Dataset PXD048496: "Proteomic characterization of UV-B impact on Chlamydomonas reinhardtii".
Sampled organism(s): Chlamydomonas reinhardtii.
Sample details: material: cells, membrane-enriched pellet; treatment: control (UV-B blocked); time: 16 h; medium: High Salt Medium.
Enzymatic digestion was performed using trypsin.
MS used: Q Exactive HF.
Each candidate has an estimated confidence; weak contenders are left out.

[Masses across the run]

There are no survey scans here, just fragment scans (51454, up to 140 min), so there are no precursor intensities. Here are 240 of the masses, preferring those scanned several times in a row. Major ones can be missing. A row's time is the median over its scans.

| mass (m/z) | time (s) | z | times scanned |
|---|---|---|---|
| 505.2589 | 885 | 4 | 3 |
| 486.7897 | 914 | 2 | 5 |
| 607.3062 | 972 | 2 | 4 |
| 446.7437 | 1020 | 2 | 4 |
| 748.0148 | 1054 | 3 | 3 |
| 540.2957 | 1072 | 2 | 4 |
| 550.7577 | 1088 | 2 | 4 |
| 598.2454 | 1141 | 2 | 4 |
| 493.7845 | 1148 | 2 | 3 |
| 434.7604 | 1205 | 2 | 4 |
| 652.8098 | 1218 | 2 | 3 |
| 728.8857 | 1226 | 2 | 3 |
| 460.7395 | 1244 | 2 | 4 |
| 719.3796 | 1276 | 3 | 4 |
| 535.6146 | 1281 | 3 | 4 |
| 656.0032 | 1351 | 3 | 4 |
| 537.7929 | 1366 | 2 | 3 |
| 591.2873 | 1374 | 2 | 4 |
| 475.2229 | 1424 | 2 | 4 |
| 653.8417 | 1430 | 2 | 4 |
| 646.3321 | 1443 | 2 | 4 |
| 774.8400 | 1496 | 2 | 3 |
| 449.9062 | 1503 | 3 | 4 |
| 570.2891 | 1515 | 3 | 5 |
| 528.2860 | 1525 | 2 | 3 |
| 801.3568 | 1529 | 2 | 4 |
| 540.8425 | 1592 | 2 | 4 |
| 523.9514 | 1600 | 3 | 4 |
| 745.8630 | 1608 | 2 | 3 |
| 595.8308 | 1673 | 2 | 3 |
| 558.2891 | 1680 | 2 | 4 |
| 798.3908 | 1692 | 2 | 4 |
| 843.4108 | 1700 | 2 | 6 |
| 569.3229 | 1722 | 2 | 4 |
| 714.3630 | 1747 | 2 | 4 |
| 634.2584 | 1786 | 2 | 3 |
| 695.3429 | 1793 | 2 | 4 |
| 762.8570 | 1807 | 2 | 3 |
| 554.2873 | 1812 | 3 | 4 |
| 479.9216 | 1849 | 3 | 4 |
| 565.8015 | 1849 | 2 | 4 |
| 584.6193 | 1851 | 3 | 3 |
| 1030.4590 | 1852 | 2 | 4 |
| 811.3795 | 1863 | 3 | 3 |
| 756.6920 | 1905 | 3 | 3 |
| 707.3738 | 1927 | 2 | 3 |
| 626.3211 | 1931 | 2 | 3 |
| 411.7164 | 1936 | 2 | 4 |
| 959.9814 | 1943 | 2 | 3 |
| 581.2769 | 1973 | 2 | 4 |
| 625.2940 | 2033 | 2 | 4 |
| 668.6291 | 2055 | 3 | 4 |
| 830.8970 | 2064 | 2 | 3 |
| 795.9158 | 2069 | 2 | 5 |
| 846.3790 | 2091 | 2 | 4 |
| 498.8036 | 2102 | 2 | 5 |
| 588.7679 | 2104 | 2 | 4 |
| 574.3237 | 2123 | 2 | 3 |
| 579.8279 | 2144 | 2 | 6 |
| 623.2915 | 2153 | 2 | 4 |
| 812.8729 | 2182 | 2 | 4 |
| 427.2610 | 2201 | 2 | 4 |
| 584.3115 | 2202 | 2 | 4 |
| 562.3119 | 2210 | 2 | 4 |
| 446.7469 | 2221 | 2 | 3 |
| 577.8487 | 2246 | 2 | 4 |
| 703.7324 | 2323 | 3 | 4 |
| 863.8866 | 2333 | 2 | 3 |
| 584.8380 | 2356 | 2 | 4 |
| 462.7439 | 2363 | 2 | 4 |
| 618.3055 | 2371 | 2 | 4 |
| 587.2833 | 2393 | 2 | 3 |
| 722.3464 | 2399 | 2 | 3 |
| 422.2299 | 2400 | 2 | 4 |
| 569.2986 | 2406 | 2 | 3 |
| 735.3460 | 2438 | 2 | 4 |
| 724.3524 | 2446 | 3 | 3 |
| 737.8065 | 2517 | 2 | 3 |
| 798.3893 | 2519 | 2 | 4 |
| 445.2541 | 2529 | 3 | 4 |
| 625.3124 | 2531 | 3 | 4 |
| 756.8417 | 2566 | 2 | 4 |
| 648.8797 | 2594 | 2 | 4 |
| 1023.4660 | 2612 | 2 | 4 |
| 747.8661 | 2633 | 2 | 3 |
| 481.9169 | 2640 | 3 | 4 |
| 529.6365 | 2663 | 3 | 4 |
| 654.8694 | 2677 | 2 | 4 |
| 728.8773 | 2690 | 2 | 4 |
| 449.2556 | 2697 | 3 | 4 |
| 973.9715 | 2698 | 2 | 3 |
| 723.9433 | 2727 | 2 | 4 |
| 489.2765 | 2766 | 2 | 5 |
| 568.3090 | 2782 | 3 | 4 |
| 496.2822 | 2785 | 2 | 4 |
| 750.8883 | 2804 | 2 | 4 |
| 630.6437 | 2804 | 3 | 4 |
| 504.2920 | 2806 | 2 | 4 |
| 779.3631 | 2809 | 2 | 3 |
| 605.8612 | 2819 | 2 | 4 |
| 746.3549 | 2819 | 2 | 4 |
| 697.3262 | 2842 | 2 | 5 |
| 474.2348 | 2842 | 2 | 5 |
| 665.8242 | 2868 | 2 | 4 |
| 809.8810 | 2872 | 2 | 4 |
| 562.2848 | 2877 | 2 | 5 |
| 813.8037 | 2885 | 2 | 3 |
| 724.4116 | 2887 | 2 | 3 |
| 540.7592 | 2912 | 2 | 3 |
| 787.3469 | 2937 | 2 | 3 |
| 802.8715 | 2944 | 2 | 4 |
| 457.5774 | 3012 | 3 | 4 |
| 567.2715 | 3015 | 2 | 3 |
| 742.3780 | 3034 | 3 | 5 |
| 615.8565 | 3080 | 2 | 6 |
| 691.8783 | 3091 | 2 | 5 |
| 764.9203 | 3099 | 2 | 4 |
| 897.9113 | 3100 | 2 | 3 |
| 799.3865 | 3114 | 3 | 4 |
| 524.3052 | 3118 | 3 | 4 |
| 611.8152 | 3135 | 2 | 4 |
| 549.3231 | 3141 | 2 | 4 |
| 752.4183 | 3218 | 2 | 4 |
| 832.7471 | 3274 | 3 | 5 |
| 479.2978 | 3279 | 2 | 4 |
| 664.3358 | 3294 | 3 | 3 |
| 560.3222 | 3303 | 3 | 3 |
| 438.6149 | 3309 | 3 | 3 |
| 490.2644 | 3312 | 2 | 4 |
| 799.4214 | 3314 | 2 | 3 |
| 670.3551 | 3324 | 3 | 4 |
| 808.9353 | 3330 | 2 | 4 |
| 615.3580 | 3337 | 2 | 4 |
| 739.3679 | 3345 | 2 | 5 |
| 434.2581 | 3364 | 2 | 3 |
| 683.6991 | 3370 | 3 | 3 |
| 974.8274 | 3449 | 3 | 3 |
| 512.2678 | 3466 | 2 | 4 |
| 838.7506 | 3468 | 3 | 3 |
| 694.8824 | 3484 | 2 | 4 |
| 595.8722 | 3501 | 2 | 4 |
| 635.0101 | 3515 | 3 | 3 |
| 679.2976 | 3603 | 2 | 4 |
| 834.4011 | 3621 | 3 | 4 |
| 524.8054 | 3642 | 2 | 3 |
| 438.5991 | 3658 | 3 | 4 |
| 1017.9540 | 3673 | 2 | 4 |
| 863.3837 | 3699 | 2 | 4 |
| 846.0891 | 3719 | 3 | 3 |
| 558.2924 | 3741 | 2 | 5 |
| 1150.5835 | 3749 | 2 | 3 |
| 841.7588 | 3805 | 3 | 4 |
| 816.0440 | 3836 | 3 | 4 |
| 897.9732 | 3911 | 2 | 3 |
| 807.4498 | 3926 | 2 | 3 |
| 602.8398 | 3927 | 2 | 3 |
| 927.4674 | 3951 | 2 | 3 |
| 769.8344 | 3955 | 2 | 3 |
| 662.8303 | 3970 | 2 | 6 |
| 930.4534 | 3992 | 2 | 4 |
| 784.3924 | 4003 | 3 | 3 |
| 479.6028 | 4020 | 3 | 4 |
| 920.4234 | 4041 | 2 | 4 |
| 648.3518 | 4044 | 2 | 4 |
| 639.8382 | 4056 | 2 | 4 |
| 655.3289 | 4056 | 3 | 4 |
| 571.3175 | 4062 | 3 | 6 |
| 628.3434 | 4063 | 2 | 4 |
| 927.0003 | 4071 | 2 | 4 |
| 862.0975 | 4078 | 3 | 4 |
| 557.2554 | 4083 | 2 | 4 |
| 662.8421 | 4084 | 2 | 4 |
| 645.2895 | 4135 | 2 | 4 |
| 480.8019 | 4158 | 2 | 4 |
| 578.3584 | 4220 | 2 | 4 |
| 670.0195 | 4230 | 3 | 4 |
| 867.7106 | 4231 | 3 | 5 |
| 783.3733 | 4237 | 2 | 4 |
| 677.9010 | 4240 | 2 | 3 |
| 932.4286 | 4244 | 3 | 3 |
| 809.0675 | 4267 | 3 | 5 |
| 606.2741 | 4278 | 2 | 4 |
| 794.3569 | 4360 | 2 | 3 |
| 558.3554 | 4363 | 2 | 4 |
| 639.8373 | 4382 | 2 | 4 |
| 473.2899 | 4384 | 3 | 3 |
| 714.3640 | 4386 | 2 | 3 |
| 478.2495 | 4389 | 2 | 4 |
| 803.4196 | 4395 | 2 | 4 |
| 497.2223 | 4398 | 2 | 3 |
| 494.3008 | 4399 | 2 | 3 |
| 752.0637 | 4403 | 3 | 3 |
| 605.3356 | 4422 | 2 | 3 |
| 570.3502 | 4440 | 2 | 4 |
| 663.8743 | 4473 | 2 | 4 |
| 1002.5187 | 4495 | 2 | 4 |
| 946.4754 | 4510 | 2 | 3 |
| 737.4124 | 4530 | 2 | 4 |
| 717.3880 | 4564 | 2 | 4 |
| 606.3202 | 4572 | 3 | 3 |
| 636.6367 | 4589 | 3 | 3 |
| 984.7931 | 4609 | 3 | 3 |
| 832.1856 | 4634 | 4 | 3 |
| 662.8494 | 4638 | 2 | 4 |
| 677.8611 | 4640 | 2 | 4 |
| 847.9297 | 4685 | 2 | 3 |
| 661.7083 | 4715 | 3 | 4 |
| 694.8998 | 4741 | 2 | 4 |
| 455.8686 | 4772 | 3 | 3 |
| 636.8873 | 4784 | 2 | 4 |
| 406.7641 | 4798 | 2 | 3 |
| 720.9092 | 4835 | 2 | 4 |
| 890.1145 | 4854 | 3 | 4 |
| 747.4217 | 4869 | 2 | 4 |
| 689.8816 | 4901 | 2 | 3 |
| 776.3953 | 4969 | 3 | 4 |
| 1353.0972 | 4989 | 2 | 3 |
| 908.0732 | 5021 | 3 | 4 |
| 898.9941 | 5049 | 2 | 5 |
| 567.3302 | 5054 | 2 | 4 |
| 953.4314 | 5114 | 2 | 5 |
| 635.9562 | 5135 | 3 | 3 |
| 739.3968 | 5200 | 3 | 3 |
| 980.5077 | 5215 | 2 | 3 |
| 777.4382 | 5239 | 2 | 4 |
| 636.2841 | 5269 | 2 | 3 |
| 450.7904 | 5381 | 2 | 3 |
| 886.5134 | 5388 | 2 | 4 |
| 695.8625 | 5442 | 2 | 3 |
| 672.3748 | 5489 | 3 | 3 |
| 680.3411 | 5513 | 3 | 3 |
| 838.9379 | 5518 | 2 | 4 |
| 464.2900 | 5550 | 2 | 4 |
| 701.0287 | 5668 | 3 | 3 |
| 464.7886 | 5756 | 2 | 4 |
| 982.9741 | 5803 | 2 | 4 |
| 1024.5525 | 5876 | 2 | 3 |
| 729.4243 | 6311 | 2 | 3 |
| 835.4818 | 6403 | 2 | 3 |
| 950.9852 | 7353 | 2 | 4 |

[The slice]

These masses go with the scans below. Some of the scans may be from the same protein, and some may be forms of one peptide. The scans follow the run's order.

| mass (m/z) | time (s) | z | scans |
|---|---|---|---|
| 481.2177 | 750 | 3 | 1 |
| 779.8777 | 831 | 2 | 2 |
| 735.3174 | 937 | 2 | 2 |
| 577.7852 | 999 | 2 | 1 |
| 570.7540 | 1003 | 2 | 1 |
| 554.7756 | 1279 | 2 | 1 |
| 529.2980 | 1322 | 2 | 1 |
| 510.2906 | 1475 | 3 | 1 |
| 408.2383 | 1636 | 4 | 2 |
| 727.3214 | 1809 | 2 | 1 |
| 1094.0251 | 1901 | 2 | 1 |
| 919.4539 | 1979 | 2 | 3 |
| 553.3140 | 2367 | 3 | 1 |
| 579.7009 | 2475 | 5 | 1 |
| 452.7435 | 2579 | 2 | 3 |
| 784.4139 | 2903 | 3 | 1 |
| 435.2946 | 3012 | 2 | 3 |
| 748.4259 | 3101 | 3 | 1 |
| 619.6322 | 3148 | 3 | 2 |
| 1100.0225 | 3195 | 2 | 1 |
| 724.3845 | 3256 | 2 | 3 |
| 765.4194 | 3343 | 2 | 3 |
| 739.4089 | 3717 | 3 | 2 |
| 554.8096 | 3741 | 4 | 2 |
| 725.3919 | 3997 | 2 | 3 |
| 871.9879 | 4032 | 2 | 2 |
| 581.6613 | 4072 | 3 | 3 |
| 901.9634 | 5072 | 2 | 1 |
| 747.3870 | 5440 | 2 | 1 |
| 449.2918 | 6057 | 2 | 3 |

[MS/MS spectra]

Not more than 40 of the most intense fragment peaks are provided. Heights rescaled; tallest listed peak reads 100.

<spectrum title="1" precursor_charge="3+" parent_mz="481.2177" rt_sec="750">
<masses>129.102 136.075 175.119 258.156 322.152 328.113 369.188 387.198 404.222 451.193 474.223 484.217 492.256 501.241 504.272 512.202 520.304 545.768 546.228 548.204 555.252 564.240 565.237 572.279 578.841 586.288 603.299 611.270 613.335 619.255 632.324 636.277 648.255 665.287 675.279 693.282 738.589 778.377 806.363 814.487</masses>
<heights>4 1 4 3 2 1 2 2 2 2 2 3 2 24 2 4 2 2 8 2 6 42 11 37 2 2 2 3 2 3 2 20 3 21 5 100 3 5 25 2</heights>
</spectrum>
Candidate: ERYDEIANEM[+15.9949]R (0.99)
From: Elongation factor Tu, chloroplastic (CHLRE_12g498600v5, A0A2K3D3E1)
Explained peaks:
ion	m/z
imm Y	136.075
y1	175.119
a2	258.156
y2	322.152
y3-CH4SO	387.198
y3	451.193
y4-CH4SO	501.241
b4-H2O	546.228
y4-NH3	548.204
b4	564.240
y4	565.237
y5-CH4SO	572.279
y5-NH3	619.255
y5	636.277
a5	665.287
b5-H2O	675.279
b5	693.282
b6	806.363

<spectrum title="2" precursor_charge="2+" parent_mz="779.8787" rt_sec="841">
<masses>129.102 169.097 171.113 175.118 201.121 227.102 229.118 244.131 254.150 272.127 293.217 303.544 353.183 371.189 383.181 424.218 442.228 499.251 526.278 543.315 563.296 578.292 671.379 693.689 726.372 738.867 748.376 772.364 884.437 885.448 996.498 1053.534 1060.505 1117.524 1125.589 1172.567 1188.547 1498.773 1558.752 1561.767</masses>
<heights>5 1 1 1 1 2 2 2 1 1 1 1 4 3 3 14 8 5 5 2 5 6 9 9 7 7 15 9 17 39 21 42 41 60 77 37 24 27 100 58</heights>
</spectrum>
Candidate: [+27.9949]-VDKAGPGDNVGM[+15.9949]NIK (0.30); alternatively anything else (0.70)
From: Elongation factor Tu, chloroplastic (CHLRE_12g498600v5, A0A2K3D3E1), if the peptide is right
Explained peaks:
ion	m/z
y1-H2O	129.102
b3-H2O	353.183
b3	371.189
b4-H2O	424.218
b4	442.228
b5	499.251
y5	578.292
y10-CH4SO	996.498
y10	1060.505
y11	1117.524
y12	1188.547
precursor	1558.752

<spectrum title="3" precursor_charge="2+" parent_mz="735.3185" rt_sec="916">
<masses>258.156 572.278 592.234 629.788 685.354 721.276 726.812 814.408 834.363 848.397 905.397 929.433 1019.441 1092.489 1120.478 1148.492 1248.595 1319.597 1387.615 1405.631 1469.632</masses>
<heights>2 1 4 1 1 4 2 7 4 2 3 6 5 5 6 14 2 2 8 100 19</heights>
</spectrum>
Candidate: [+27.9949]-ERYDEIANEM[+15.9949]R (0.50); alternatively anything else (0.50)
From: Elongation factor Tu, chloroplastic (CHLRE_12g498600v5, A0A2K3D3E1), if the peptide is right
Explained peaks:
ion	m/z
y2-CH4SO	258.156
y5-CH4SO	572.278
b4	592.234
b5	721.276
y7-CH4SO	814.408
b6	834.363
b7	905.397
y8-CH4SO	929.433
b8	1019.441
y9-CH4SO	1092.489
b9	1148.492
y10-CH4SO	1248.595
precursor	1469.632

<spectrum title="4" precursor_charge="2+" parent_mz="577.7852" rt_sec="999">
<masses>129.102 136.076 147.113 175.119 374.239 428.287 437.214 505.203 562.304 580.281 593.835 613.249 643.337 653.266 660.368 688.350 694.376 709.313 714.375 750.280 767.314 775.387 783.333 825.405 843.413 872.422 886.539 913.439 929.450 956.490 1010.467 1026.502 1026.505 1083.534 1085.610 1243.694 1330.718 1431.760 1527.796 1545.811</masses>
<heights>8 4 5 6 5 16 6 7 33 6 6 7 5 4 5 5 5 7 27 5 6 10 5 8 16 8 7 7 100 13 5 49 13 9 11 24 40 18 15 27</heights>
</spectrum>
Candidate: AGPGD[-18.0106]NVGMNIK (0.85); alternatively anything else (0.15)
From: Elongation factor Tu, chloroplastic (CHLRE_12g498600v5, A0A2K3D3E1)
Explained peaks:
ion	m/z
y1-H2O	129.102
y1	147.113
y3	374.239
y5	562.304
y8	872.422
y9	929.450
y10	1026.505
y11	1083.534

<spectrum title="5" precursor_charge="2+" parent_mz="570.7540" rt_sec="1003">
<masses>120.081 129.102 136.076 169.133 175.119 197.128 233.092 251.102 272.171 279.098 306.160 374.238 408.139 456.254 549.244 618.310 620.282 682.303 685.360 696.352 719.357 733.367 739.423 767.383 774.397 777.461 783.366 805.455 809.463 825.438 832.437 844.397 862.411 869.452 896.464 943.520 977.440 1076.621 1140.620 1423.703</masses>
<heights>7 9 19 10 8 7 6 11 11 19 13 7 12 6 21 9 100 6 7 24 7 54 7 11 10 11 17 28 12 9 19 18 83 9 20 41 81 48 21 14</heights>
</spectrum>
Candidate: YDEIANEMR (0.99)
From: Elongation factor Tu, chloroplastic (CHLRE_12g498600v5, A0A2K3D3E1)
Explained peaks:
ion	m/z
imm Y	136.076
y1	175.119
a2	251.102
b2	279.098
y2	306.160
b3	408.139
y4	549.244
y5	620.282
y6	733.367
y7-H2O	844.397
y7	862.411
y8	977.440

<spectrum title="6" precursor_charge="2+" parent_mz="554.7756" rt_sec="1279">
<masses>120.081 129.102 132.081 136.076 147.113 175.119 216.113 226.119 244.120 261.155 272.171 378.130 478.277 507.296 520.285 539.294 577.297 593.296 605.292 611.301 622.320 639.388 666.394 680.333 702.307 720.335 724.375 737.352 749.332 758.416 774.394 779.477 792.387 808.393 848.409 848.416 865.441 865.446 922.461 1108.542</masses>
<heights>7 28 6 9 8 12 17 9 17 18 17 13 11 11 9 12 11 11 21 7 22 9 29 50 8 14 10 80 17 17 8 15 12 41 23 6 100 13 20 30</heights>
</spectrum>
Candidate: GWKDDFVNK (0.99)
From: Elongation factor Tu, chloroplastic (CHLRE_12g498600v5, A0A2K3D3E1)
Explained peaks:
ion	m/z
imm F	120.081
y1-H2O	129.102
y1	147.113
a2	216.113
b4 2+	244.120
y2	261.155
DDF internal	378.130
y4	507.296
y5-NH3	605.292
y5	622.320
y6-NH3	720.335
y6	737.352
b6	749.332
b7	848.409
y7-NH3	848.416
y7	865.441
precursor	1108.542

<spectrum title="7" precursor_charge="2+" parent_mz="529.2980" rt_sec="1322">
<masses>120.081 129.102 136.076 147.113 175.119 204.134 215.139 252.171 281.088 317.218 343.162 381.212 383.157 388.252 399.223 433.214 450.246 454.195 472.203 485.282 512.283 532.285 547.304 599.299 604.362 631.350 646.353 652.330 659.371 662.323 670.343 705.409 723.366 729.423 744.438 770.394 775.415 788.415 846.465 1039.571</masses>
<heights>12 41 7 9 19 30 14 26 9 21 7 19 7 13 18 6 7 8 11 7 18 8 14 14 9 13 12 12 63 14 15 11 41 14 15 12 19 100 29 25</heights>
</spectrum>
Candidate: [+27.9949]-LKEEAAALGK (0.90)
From: Elongation factor Tu, chloroplastic (CHLRE_12g498600v5, A0A2K3D3E1)
Explained peaks:
ion	m/z
y1-H2O	129.102
y1	147.113
y2	204.134
b2-H2O	252.171
y3	317.218
EAAA internal	343.162
b3-H2O	381.212
y4	388.252
b3	399.223
y9-NH3 2+	450.246
b5	599.299
b6-H2O	652.330
y7	659.371
b6	670.343
b7-H2O	723.366
y8	788.415

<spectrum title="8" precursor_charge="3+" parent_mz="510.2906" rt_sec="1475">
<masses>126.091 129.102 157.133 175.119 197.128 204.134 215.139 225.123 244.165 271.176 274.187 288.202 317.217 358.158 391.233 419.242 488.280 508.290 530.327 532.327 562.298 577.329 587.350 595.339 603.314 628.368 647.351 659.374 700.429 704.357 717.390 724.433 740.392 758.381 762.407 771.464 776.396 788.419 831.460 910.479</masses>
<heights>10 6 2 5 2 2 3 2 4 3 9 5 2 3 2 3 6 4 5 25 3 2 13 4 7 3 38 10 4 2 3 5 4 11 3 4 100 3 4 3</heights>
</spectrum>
Against scan 7, the neutral mass is about 471.27 Da heavier. Shared peaks include that scan's y2, y3, y7 and y8.
Candidate: ELEKLKEEAAALGK (0.90)
From: Elongation factor Tu, chloroplastic (CHLRE_12g498600v5, A0A2K3D3E1)
Explained peaks:
ion	m/z
y1-H2O	129.102
y2	204.134
a2	215.139
b2-H2O	225.123
y3	317.217
y6	530.327
b10-H2O 2+	562.298
b5-H2O	595.339
y7	659.374
b6-NH3	724.433
y8	788.419

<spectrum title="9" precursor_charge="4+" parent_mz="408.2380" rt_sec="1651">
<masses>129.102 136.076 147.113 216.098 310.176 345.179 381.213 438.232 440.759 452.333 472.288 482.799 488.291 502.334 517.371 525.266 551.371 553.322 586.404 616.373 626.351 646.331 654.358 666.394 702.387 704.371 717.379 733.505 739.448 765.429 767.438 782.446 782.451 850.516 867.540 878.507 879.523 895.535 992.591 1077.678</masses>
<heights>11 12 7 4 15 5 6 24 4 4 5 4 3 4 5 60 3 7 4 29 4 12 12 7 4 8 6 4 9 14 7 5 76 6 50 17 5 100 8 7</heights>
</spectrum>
Candidate: KTDAPLRLPISGAYK (0.99)
From: Elongation factor Tu, chloroplastic (CHLRE_12g498600v5, A0A2K3D3E1)
Explained peaks:
ion	m/z
y1-H2O	129.102
imm Y	136.076
y1	147.113
SGA internal	216.098
y2	310.176
b3	345.179
y3	381.213
y4	438.232
y5	525.266
b6	626.351
b7-NH3	765.429
b7	782.451
a8	867.540
b8-NH3	878.507
b8	895.535
b9	992.591

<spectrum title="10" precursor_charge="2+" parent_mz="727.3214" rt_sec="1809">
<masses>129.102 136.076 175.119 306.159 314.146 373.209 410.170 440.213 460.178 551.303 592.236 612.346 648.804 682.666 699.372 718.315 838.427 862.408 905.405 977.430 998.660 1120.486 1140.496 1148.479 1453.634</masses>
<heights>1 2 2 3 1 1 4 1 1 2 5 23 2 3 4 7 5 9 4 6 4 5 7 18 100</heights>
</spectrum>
Compared with scan 5, this peptide measures about 313.13 Da heavier. Shared peaks include that scan's y1, y2, y7 and y8. Moved by the same mass: scan 5's b2 to 592.236 (b4 here).
Candidate: [+27.9949]-ERYDEIANEMR (0.80); alternatively anything else (0.20)
From: Elongation factor Tu, chloroplastic (CHLRE_12g498600v5, A0A2K3D3E1), if the peptide is right
Explained peaks:
ion	m/z
imm Y	136.076
y1	175.119
y2	306.159
b2	314.146
b3-NH3	460.178
b4	592.236
y10 2+	648.804
precursor-H2O 2+	718.315
y7	862.408
b7	905.405
y8	977.430
a9	1120.486
y9	1140.496
b9	1148.479
precursor	1453.634

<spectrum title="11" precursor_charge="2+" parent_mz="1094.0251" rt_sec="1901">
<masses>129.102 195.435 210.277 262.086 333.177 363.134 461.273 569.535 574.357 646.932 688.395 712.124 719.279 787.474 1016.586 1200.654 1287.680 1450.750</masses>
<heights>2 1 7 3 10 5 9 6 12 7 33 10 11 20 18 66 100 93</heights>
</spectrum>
Candidate: STNM[+15.9949]TWYSGQEVVNLKGEK (0.90)
From: Elongation factor Tu, chloroplastic (CHLRE_12g498600v5, A0A2K3D3E1)
Explained peaks:
ion	m/z
y1-H2O	129.102
NM[+15.9949] internal	262.086
y3	333.177
TNM[+15.9949] internal	363.134
y4	461.273
y5	574.357
y6	688.395
b6-H2O	719.279
y7	787.474
y11	1200.654
y12	1287.680
y13	1450.750

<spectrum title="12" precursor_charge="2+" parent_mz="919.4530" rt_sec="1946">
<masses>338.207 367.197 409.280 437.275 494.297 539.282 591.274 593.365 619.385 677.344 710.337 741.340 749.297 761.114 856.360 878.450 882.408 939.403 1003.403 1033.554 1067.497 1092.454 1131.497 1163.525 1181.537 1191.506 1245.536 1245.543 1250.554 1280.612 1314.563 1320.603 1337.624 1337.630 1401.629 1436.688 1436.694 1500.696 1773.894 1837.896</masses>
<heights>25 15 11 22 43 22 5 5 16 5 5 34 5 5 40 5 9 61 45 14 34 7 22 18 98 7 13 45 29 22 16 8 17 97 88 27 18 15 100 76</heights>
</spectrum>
Candidate: [-17.0265]-QLIVGVNKM[+15.9949]DSDTAGYK (0.99)
From: Elongation factor Tu, chloroplastic (CHLRE_12g498600v5, A0A2K3D3E1)
Explained peaks:
ion	m/z
b3	338.207
y3	367.197
a4	409.280
b4	437.275
b5	494.297
y5	539.282
b6	593.365
y7	741.340
y8	856.360
y9-CH4SO	939.403
y9	1003.403
y10-CH4SO	1067.497
y10	1131.497
y11-CH4SO	1181.537
y11	1245.543
y12-CH4SO	1280.612
y13-CH4SO	1337.630
y13	1401.629
y14-CH4SO	1436.694
y14	1500.696
precursor	1837.896

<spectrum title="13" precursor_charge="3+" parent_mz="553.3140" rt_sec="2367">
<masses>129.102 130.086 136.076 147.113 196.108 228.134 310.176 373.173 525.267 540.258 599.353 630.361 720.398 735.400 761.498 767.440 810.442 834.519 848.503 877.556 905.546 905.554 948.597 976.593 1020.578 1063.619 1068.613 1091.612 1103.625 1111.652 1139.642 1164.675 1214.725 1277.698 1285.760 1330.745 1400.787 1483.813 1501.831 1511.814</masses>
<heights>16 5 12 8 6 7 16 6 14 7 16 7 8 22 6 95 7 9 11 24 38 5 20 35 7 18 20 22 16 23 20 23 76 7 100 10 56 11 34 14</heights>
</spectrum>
Against scan 9, this peptide measures about 28.00 Da heavier. Recurring here: that scan's y1, y2 and y5. Moved by the same mass: that scan's b3 to 373.173, b7 to 810.442, b9 to 1020.578.
Candidate: [+27.9949]-KTDAPLRLPISGAYK (0.80); alternatively K[+27.9949]TDAPLRLPISGAYK (0.05); alternatively anything else (0.15)
Same sequence; the site is what is uncertain.
From: Elongation factor Tu, chloroplastic (CHLRE_12g498600v5, A0A2K3D3E1)
Explained peaks (first sequence):
ion	m/z
a1	129.102
y1-NH3	130.086
imm Y	136.076
y1	147.113
y2	310.176
b3	373.173
y5	525.267
y11-NH3 2+	599.353
b12-H2O 2+	630.361
y7	735.400
b7	810.442
b9	1020.578
y11	1214.725
b12	1277.698
y12	1285.760
b13-H2O	1330.745
y13	1400.787
y14-H2O	1483.813
y14	1501.831
b14	1511.814

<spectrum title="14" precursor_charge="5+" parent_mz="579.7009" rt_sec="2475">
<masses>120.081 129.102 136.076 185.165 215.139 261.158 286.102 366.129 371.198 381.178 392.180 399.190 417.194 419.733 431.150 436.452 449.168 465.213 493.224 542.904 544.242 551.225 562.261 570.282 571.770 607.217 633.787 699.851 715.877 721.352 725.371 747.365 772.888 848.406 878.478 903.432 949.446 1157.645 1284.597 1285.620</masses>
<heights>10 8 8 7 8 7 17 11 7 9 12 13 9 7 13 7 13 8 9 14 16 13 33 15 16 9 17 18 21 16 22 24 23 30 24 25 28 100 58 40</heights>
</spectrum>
Candidate: VEQGVVKPGDEVIFLPTHTTANPC[+57.0215]TGK (0.60); alternatively anything else (0.40)
From: Elongation factor Tu, chloroplastic (CHLRE_12g498600v5, A0A2K3D3E1), if the peptide is right
Explained peaks:
ion	m/z
imm F	120.081
y1-H2O	129.102
y4	465.213
y5	562.261
y12-H2O 2+	633.787
y14 2+	772.888
y8	848.406
y9	949.446
y12	1284.597

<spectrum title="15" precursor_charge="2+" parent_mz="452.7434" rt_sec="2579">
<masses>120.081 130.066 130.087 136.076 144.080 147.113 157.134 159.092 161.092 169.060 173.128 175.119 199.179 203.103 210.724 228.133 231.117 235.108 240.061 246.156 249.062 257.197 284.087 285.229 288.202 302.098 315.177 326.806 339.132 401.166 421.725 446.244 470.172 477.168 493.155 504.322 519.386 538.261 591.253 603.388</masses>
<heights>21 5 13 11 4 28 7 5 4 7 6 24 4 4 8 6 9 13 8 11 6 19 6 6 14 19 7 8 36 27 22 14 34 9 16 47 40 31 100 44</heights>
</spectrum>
Candidate: [+27.9949]-TGDVMILK (0.40); alternatively anything else (0.60)
From: Elongation factor Tu, chloroplastic (CHLRE_12g498600v5, A0A2K3D3E1), if the peptide is right
Explained peaks:
ion	m/z
y1-NH3	130.087
y1	147.113
b2-H2O	169.060
b3-H2O	284.087
b3	302.098
b4	401.166
y4	504.322
y5	603.388

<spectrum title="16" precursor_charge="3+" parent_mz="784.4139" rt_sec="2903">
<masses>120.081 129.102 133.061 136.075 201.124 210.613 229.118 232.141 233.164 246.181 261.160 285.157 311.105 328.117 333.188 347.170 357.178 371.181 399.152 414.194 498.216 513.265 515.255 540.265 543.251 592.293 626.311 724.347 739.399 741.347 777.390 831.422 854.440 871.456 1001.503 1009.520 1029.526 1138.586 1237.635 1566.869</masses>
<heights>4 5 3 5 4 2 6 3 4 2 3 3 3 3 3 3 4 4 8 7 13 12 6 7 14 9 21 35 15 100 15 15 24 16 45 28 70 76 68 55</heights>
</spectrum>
Candidate: VEQGVVKPGDEVIFLPTHTTAN (0.99)
From: Elongation factor Tu, chloroplastic (CHLRE_12g498600v5, A0A2K3D3E1)
Explained peaks:
ion	m/z
imm F	120.081
y1	133.061
a2	201.124
b2	229.118
IF-CO internal	233.164
IF internal	261.160
QGV internal	285.157
b3	357.178
y7 2+	371.181
PGDE internal	399.152
b4	414.194
PGDEV internal	498.216
b5	513.265
y5	543.251
y7	741.347
y8	854.440
y9	1001.503
b10	1009.520
b11	1138.586
b12	1237.635

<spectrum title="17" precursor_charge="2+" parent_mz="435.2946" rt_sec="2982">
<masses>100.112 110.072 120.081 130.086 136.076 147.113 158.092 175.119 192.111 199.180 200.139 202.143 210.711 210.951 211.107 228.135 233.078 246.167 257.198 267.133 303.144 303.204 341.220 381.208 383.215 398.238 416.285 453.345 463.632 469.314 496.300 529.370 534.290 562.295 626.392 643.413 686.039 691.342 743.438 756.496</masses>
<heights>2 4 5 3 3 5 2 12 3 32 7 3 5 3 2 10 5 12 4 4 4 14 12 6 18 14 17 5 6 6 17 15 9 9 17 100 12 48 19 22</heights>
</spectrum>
Candidate: LINLLGVK (0.99)
From: Elongation factor Tu, chloroplastic (CHLRE_12g498600v5, A0A2K3D3E1)
Explained peaks:
ion	m/z
y1-NH3	130.086
y1	147.113
a2	199.180
IN-CO internal	200.139
IN internal	228.135
y3	303.204
b3	341.220
NLLG internal	398.238
y4	416.285
y5	529.370
y6-NH3	626.392
y6	643.413
y7	756.496
Probably mixed in: YRELELIHAR, 3+, precursor 433.91. Ions: y1 175.119, y3 383.215, y4 496.300, b4 562.295, b5 691.342

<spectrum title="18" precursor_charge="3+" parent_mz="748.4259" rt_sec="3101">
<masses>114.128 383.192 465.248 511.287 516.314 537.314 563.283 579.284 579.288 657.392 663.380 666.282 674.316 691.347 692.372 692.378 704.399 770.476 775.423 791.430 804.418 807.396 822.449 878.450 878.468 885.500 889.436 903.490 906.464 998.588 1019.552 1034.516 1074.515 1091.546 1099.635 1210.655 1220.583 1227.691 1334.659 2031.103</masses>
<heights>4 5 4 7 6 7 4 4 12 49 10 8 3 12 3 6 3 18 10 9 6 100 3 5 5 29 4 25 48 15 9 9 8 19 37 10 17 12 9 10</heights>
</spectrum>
Candidate: IVKDFTAQIQTLDIPGEVKK (0.99)
From: Elongation factor Tu, chloroplastic (CHLRE_12g498600v5, A0A2K3D3E1)
Explained peaks:
ion	m/z
DIPG internal	383.192
PGEVK internal	511.287
y6	657.392
b6	704.399
y7	770.476
y8	885.500
b8	903.490
y9	998.588
y10	1099.635
y11-NH3	1210.655
y11	1227.691
y18	2031.103

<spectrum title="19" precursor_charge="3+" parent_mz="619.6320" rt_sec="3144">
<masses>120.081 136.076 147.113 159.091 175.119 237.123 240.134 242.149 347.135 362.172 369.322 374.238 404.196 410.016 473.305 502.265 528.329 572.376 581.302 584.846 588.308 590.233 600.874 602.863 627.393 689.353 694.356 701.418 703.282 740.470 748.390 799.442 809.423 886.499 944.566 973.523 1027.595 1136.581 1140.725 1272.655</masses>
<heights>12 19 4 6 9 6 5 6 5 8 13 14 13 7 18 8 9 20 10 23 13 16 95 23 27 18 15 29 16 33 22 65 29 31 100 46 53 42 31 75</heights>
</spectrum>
Candidate: STNMTWYSGQEVVNLK (0.99)
From: Elongation factor Tu, chloroplastic (CHLRE_12g498600v5, A0A2K3D3E1)
Explained peaks:
ion	m/z
imm Y	136.076
y1	147.113
imm W	159.091
TNM internal	347.135
y3	374.238
y4	473.305
y5	572.376
y6	701.418
b6-H2O	703.282
y8	886.499
y9	973.523
y10	1136.581

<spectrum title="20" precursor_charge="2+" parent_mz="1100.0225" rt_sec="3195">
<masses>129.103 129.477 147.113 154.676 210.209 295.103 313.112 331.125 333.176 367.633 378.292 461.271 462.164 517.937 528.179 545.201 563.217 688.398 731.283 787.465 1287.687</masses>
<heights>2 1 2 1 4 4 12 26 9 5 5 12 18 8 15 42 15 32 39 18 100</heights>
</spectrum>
Against scan 11, the neutral mass is about 11.99 Da heavier. The peaks in common include scan 11's y3, y4, y6, y7 and y12.
Candidate: [+27.9949]-STNMTWYSGQEVVNLKGEK (0.90)
From: Elongation factor Tu, chloroplastic (CHLRE_12g498600v5, A0A2K3D3E1)
Explained peaks:
ion	m/z
y1-H2O	129.103
y1	147.113
b3-H2O	313.112
b3	331.125
y3	333.176
y4	461.271
b4	462.164
b5-H2O	545.201
b5	563.217
y6	688.398
b6-H2O	731.283
y7	787.465
y12	1287.687

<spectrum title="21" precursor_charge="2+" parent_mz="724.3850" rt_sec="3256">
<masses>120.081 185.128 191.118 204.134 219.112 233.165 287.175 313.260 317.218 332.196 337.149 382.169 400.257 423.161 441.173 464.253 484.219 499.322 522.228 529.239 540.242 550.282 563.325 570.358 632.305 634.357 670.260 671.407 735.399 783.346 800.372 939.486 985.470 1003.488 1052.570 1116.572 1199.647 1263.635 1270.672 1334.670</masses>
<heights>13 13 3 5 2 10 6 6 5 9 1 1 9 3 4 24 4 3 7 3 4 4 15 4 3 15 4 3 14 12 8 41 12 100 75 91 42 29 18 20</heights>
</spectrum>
Candidate: IAFLD[-18.0106]GNTAVM[+15.9949]LGK (0.85); alternatively anything else (0.15)
From: Elongation factor Tu, chloroplastic (CHLRE_12g498600v5, A0A2K3D3E1)
Explained peaks:
ion	m/z
imm F	120.081
b2	185.128
AF-CO internal	191.118
y2	204.134
AF internal	219.112
y3	317.218
b3	332.196
LD[-18.0106]GN internal	382.169
y4-CH4SO	400.257
y4	464.253
y5-CH4SO	499.322
y11-NH3 2+	550.282
y5	563.325
y6-CH4SO	570.358
y6	634.357
y7-CH4SO	671.407
y7	735.399
y10-CH4SO	939.486
y10-H2O	985.470
y10	1003.488
y11-CH4SO	1052.570
y11	1116.572
y12-CH4SO	1199.647
y12	1263.635
y13-CH4SO	1270.672
y13	1334.670

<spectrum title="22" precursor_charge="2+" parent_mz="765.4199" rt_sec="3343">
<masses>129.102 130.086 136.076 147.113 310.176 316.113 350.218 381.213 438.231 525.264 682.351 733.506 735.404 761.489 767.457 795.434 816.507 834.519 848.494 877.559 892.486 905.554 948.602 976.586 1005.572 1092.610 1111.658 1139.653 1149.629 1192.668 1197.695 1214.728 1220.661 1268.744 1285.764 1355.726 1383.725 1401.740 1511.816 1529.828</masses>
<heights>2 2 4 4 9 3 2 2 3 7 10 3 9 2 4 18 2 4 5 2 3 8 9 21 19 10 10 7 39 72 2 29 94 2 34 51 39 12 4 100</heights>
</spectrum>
Compared with scan 9, this peptide measures about 100.10 Da lighter. Recurring here: that scan's y1, y2, y3, y4 and y5. Moved by the same mass: scan 9's b7 to 682.351 (b6 here), b8 to 795.434 (b7 here), b9 to 892.486 (b8 here).
Candidate: [+27.9949]-TDAPLRLPISGAYK (0.85); alternatively anything else (0.15)
From: Elongation factor Tu, chloroplastic (CHLRE_12g498600v5, A0A2K3D3E1)
Explained peaks:
ion	m/z
y1-H2O	129.102
y1-NH3	130.086
imm Y	136.076
y1	147.113
y2	310.176
b3	316.113
y3	381.213
y4	438.231
y5	525.264
b6	682.351
y7	735.404
b7	795.434
y8	848.494
b8	892.486
b9	1005.572
b10	1092.610
b11	1149.629
a12	1192.668
y11-NH3	1197.695
y11	1214.728
b12	1220.661
y12-NH3	1268.744
y12	1285.764
a13	1355.726
b13	1383.725
precursor	1529.828

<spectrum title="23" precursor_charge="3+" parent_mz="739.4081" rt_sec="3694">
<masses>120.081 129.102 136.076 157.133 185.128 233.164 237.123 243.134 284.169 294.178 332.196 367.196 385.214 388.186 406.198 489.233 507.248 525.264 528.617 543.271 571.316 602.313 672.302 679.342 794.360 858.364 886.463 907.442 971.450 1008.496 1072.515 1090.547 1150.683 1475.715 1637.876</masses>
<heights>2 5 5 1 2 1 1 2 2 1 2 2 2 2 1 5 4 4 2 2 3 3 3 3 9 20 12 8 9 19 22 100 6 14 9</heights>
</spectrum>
Candidate: IAFLDGNTAVM[+15.9949]LGKVVSVTHK (0.90)
From: Elongation factor Tu, chloroplastic (CHLRE_12g498600v5, A0A2K3D3E1)
Explained peaks:
ion	m/z
imm F	120.081
y1-H2O	129.102
a2	157.133
b2	185.128
y2	284.169
b3	332.196
y3	385.214
y5	571.316
y17 2+	886.463
y11-CH4SO	1150.683

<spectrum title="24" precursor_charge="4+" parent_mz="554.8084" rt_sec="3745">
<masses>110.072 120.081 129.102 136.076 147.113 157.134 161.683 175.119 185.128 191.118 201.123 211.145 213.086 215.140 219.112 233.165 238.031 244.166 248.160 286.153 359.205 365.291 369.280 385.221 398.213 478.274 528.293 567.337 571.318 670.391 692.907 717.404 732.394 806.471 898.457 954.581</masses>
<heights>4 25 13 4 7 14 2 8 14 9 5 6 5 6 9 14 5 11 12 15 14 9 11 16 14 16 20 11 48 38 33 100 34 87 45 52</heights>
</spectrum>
Same neutral mass as scan 23, at another charge. Recurring here: that scan's b2, y3 and y5.
Candidate: IAFLDGNTAVM[+15.9949]LGKVVSVTHK (0.90)
From: Elongation factor Tu, chloroplastic (CHLRE_12g498600v5, A0A2K3D3E1)
Explained peaks:
ion	m/z
imm H	110.072
imm F	120.081
y1-H2O	129.102
y1	147.113
a2	157.134
b2	185.128
y3	385.221
y5	571.318
y6	670.391
y13 2+	692.907
y9	954.581

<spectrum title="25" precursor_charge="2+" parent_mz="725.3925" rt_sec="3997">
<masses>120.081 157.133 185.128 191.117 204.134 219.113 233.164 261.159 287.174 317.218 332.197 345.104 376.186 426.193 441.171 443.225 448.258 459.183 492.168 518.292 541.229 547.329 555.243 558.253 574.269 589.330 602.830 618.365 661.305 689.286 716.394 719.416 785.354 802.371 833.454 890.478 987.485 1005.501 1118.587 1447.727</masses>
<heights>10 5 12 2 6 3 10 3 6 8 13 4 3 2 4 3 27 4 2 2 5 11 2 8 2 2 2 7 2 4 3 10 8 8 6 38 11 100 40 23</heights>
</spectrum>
Relative to scan 21, the neutral mass is about 2.02 Da heavier. Shared peaks include scan 21's b2, b3, y2 and y3. Shifted by that mass: scan 21's y10 to 1005.501, y11 to 1118.587.
Candidate: IAFLDGNTAVMLGK (0.99)
From: Elongation factor Tu, chloroplastic (CHLRE_12g498600v5, A0A2K3D3E1)
Explained peaks:
ion	m/z
imm F	120.081
a2	157.133
b2	185.128
AF-CO internal	191.117
y2	204.134
AF internal	219.113
FL-CO internal	233.164
FL internal	261.159
y3	317.218
b3	332.197
FLD internal	376.186
y4	448.258
y5	547.329
y6	618.365
y7	719.416
y8	833.454
y9	890.478
y10-H2O	987.485
y10	1005.501
y11	1118.587

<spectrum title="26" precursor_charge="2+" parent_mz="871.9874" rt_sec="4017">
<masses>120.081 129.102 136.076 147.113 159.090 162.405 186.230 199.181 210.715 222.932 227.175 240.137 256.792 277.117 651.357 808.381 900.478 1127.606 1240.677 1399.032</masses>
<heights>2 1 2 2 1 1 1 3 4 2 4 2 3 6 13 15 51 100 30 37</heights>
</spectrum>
Candidate: LLFELGGIPERELEK (0.90)
From: Elongation factor Tu, chloroplastic (CHLRE_12g498600v5, A0A2K3D3E1)
Explained peaks:
ion	m/z
imm F	120.081
y1-H2O	129.102
y1	147.113
a2	199.181
b2	227.175
FE internal	277.117
y7	900.478
y10	1127.606
y11	1240.677

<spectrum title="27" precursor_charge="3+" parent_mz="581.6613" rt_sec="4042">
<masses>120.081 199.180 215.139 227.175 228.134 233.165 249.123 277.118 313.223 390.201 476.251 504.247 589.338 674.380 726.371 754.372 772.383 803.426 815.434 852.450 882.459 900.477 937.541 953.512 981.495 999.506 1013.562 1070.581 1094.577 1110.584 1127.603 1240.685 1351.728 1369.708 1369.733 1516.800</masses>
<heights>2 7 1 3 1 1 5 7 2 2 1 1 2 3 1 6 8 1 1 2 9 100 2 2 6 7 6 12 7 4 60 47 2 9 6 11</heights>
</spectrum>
The same neutral mass as scan 26, in a different charge state and at about the same time. The peaks in common include that scan's b2, y7, y10 and y11.
Candidate: LLFELGGIPERELEK (0.99)
From: Elongation factor Tu, chloroplastic (CHLRE_12g498600v5, A0A2K3D3E1)
Explained peaks:
ion	m/z
imm F	120.081
a2	199.180
b2	227.175
LGG internal	228.134
FE-CO internal	249.123
FE internal	277.118
LFE internal	390.201
y5	674.380
PERELE internal	754.372
y6	803.426
y7-H2O	882.459
y7	900.477
y8	1013.562
y9	1070.581
y10-NH3	1110.584
y10	1127.603
y11	1240.685
y12-H2O	1351.728
y12	1369.733
y13	1516.800

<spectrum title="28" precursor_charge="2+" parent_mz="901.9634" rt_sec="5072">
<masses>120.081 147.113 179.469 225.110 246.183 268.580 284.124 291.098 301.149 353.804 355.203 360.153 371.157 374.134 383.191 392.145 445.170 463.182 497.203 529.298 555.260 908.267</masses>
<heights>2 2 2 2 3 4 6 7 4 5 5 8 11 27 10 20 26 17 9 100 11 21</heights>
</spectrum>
Candidate: [+27.9949]-DFTAQIQTLDIPGEVK (0.40); alternatively anything else (0.60)
From: Elongation factor Tu, chloroplastic (CHLRE_12g498600v5, A0A2K3D3E1), if the peptide is right
Explained peaks:
ion	m/z
imm F	120.081
y1	147.113
y2	246.183
PGE internal	284.124
b2	291.098
TAQ internal	301.149
b3-H2O	374.134
DIPG internal	383.191
b3	392.145
b4-H2O	445.170
b4	463.182
y5	529.298

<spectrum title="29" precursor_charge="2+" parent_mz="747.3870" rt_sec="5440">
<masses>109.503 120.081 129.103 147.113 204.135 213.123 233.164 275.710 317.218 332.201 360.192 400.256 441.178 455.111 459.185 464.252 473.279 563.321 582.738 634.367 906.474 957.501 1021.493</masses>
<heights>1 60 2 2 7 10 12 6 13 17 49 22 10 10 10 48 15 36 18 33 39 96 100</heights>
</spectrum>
Against scan 21, the neutral mass is about 46.00 Da heavier. Shared peaks include scan 21's y2, y3, y4, y5 and y6.
Candidate: [+27.9949]-IAFLDGNTAVM[+15.9949]LGK (0.90)
From: Elongation factor Tu, chloroplastic (CHLRE_12g498600v5, A0A2K3D3E1)
Explained peaks:
ion	m/z
imm F	120.081
y1-H2O	129.103
y1	147.113
y2	204.135
b2	213.123
y3	317.218
a3	332.201
b3	360.192
y4-CH4SO	400.256
y4	464.252
b4	473.279
y5	563.321
y6	634.367
y9	906.474
y10-CH4SO	957.501
y10	1021.493

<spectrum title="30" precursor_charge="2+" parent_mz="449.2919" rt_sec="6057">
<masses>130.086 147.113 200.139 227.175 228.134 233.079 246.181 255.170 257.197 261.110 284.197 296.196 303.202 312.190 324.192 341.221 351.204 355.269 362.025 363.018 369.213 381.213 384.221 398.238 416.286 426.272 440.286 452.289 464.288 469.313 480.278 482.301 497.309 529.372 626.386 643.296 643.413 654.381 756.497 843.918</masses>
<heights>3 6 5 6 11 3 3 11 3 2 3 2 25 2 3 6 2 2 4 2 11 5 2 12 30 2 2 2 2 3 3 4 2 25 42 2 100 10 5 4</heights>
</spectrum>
Relative to scan 17, the neutral mass is about 27.99 Da heavier. Recurring here: scan 17's y1, y3, y4, y5, y6 and y7. Shifted by that mass: scan 17's b3 to 369.213.
Candidate: [+27.9949]-LINLLGVK (0.85); alternatively anything else (0.15)
From: Elongation factor Tu, chloroplastic (CHLRE_12g498600v5, A0A2K3D3E1)
Explained peaks:
ion	m/z
y1-NH3	130.086
y1	147.113
IN-CO internal	200.139
a2	227.175
IN internal	228.134
y2	246.181
b2	255.170
LLG internal	284.197
y3	303.202
a3	341.221
b3-H2O	351.204
b3	369.213
NLLG internal	398.238
y4	416.286
precursor-H2O 2+	440.286
b4-H2O	464.288
b4	482.301
y5	529.372
y6-NH3	626.386
y6	643.413
y7	756.497

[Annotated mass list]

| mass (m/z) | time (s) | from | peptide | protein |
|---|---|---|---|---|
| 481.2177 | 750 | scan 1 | ERYDEIANEM[+15.9949]R | Elongation factor Tu, chloroplastic (A0A2K3D3E1) |
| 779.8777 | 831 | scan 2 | [+27.9949]-VDKAGPGDNVGM[+15.9949]NIK (only a guess) | Elongation factor Tu, chloroplastic (A0A2K3D3E1), if the peptide is right |
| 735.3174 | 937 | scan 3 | [+27.9949]-ERYDEIANEM[+15.9949]R (only a guess) | Elongation factor Tu, chloroplastic (A0A2K3D3E1), if the peptide is right |
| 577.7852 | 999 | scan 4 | AGPGD[-18.0106]NVGMNIK | Elongation factor Tu, chloroplastic (A0A2K3D3E1) |
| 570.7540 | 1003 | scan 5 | YDEIANEMR | Elongation factor Tu, chloroplastic (A0A2K3D3E1) |
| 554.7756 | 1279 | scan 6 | GWKDDFVNK | Elongation factor Tu, chloroplastic (A0A2K3D3E1) |
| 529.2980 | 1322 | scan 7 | [+27.9949]-LKEEAAALGK | Elongation factor Tu, chloroplastic (A0A2K3D3E1) |
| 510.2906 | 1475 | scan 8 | ELEKLKEEAAALGK | Elongation factor Tu, chloroplastic (A0A2K3D3E1) |
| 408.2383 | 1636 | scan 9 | KTDAPLRLPISGAYK | Elongation factor Tu, chloroplastic (A0A2K3D3E1) |
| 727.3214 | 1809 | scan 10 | [+27.9949]-ERYDEIANEMR (uncertain) | Elongation factor Tu, chloroplastic (A0A2K3D3E1), if the peptide is right |
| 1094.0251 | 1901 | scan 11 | STNM[+15.9949]TWYSGQEVVNLKGEK | Elongation factor Tu, chloroplastic (A0A2K3D3E1) |
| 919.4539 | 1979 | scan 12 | [-17.0265]-QLIVGVNKM[+15.9949]DSDTAGYK | Elongation factor Tu, chloroplastic (A0A2K3D3E1) |
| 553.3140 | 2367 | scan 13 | [+27.9949]-KTDAPLRLPISGAYK (site uncertain) | Elongation factor Tu, chloroplastic (A0A2K3D3E1) |
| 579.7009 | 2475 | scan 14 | VEQGVVKPGDEVIFLPTHTTANPC[+57.0215]TGK (uncertain) | Elongation factor Tu, chloroplastic (A0A2K3D3E1), if the peptide is right |
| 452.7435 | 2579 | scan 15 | [+27.9949]-TGDVMILK (only a guess) | Elongation factor Tu, chloroplastic (A0A2K3D3E1), if the peptide is right |
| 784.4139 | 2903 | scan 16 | VEQGVVKPGDEVIFLPTHTTAN | Elongation factor Tu, chloroplastic (A0A2K3D3E1) |
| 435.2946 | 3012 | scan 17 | LINLLGVK | Elongation factor Tu, chloroplastic (A0A2K3D3E1) |
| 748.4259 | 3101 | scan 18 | IVKDFTAQIQTLDIPGEVKK | Elongation factor Tu, chloroplastic (A0A2K3D3E1) |
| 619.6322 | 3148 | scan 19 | STNMTWYSGQEVVNLK | Elongation factor Tu, chloroplastic (A0A2K3D3E1) |
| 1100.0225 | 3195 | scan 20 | [+27.9949]-STNMTWYSGQEVVNLKGEK | Elongation factor Tu, chloroplastic (A0A2K3D3E1) |
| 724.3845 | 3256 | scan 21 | IAFLD[-18.0106]GNTAVM[+15.9949]LGK | Elongation factor Tu, chloroplastic (A0A2K3D3E1) |
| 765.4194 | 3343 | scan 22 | [+27.9949]-TDAPLRLPISGAYK | Elongation factor Tu, chloroplastic (A0A2K3D3E1) |
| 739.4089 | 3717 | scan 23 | IAFLDGNTAVM[+15.9949]LGKVVSVTHK | Elongation factor Tu, chloroplastic (A0A2K3D3E1) |
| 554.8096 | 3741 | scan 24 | IAFLDGNTAVM[+15.9949]LGKVVSVTHK | Elongation factor Tu, chloroplastic (A0A2K3D3E1) |
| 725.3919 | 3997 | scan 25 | IAFLDGNTAVMLGK | Elongation factor Tu, chloroplastic (A0A2K3D3E1) |
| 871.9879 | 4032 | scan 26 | LLFELGGIPERELEK | Elongation factor Tu, chloroplastic (A0A2K3D3E1) |
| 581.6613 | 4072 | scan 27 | LLFELGGIPERELEK | Elongation factor Tu, chloroplastic (A0A2K3D3E1) |
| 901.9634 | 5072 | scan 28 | [+27.9949]-DFTAQIQTLDIPGEVK (only a guess) | Elongation factor Tu, chloroplastic (A0A2K3D3E1), if the peptide is right |
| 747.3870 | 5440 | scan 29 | [+27.9949]-IAFLDGNTAVM[+15.9949]LGK | Elongation factor Tu, chloroplastic (A0A2K3D3E1) |
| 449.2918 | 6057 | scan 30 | [+27.9949]-LINLLGVK | Elongation factor Tu, chloroplastic (A0A2K3D3E1) |

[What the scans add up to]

- Scans 1, 4, 5, 6, 7, 8, 9, 11, 12, 13, 16, 17, 18, 19, 20, 21, 22, 23, 24, 25, 26, 27, 29 and 30: 17 peptides of Elongation factor Tu, chloroplastic (CHLRE_12g498600v5, A0A2K3D3E1). These scans cover residues 66-90, 185-209, 211-221, 228-236, 255-273, 293-307, 319-340, 359-370, 394-413 and 482-502 of its 502 residues. Scans 2, 3, 10, 14, 15 and 28 may belong here too.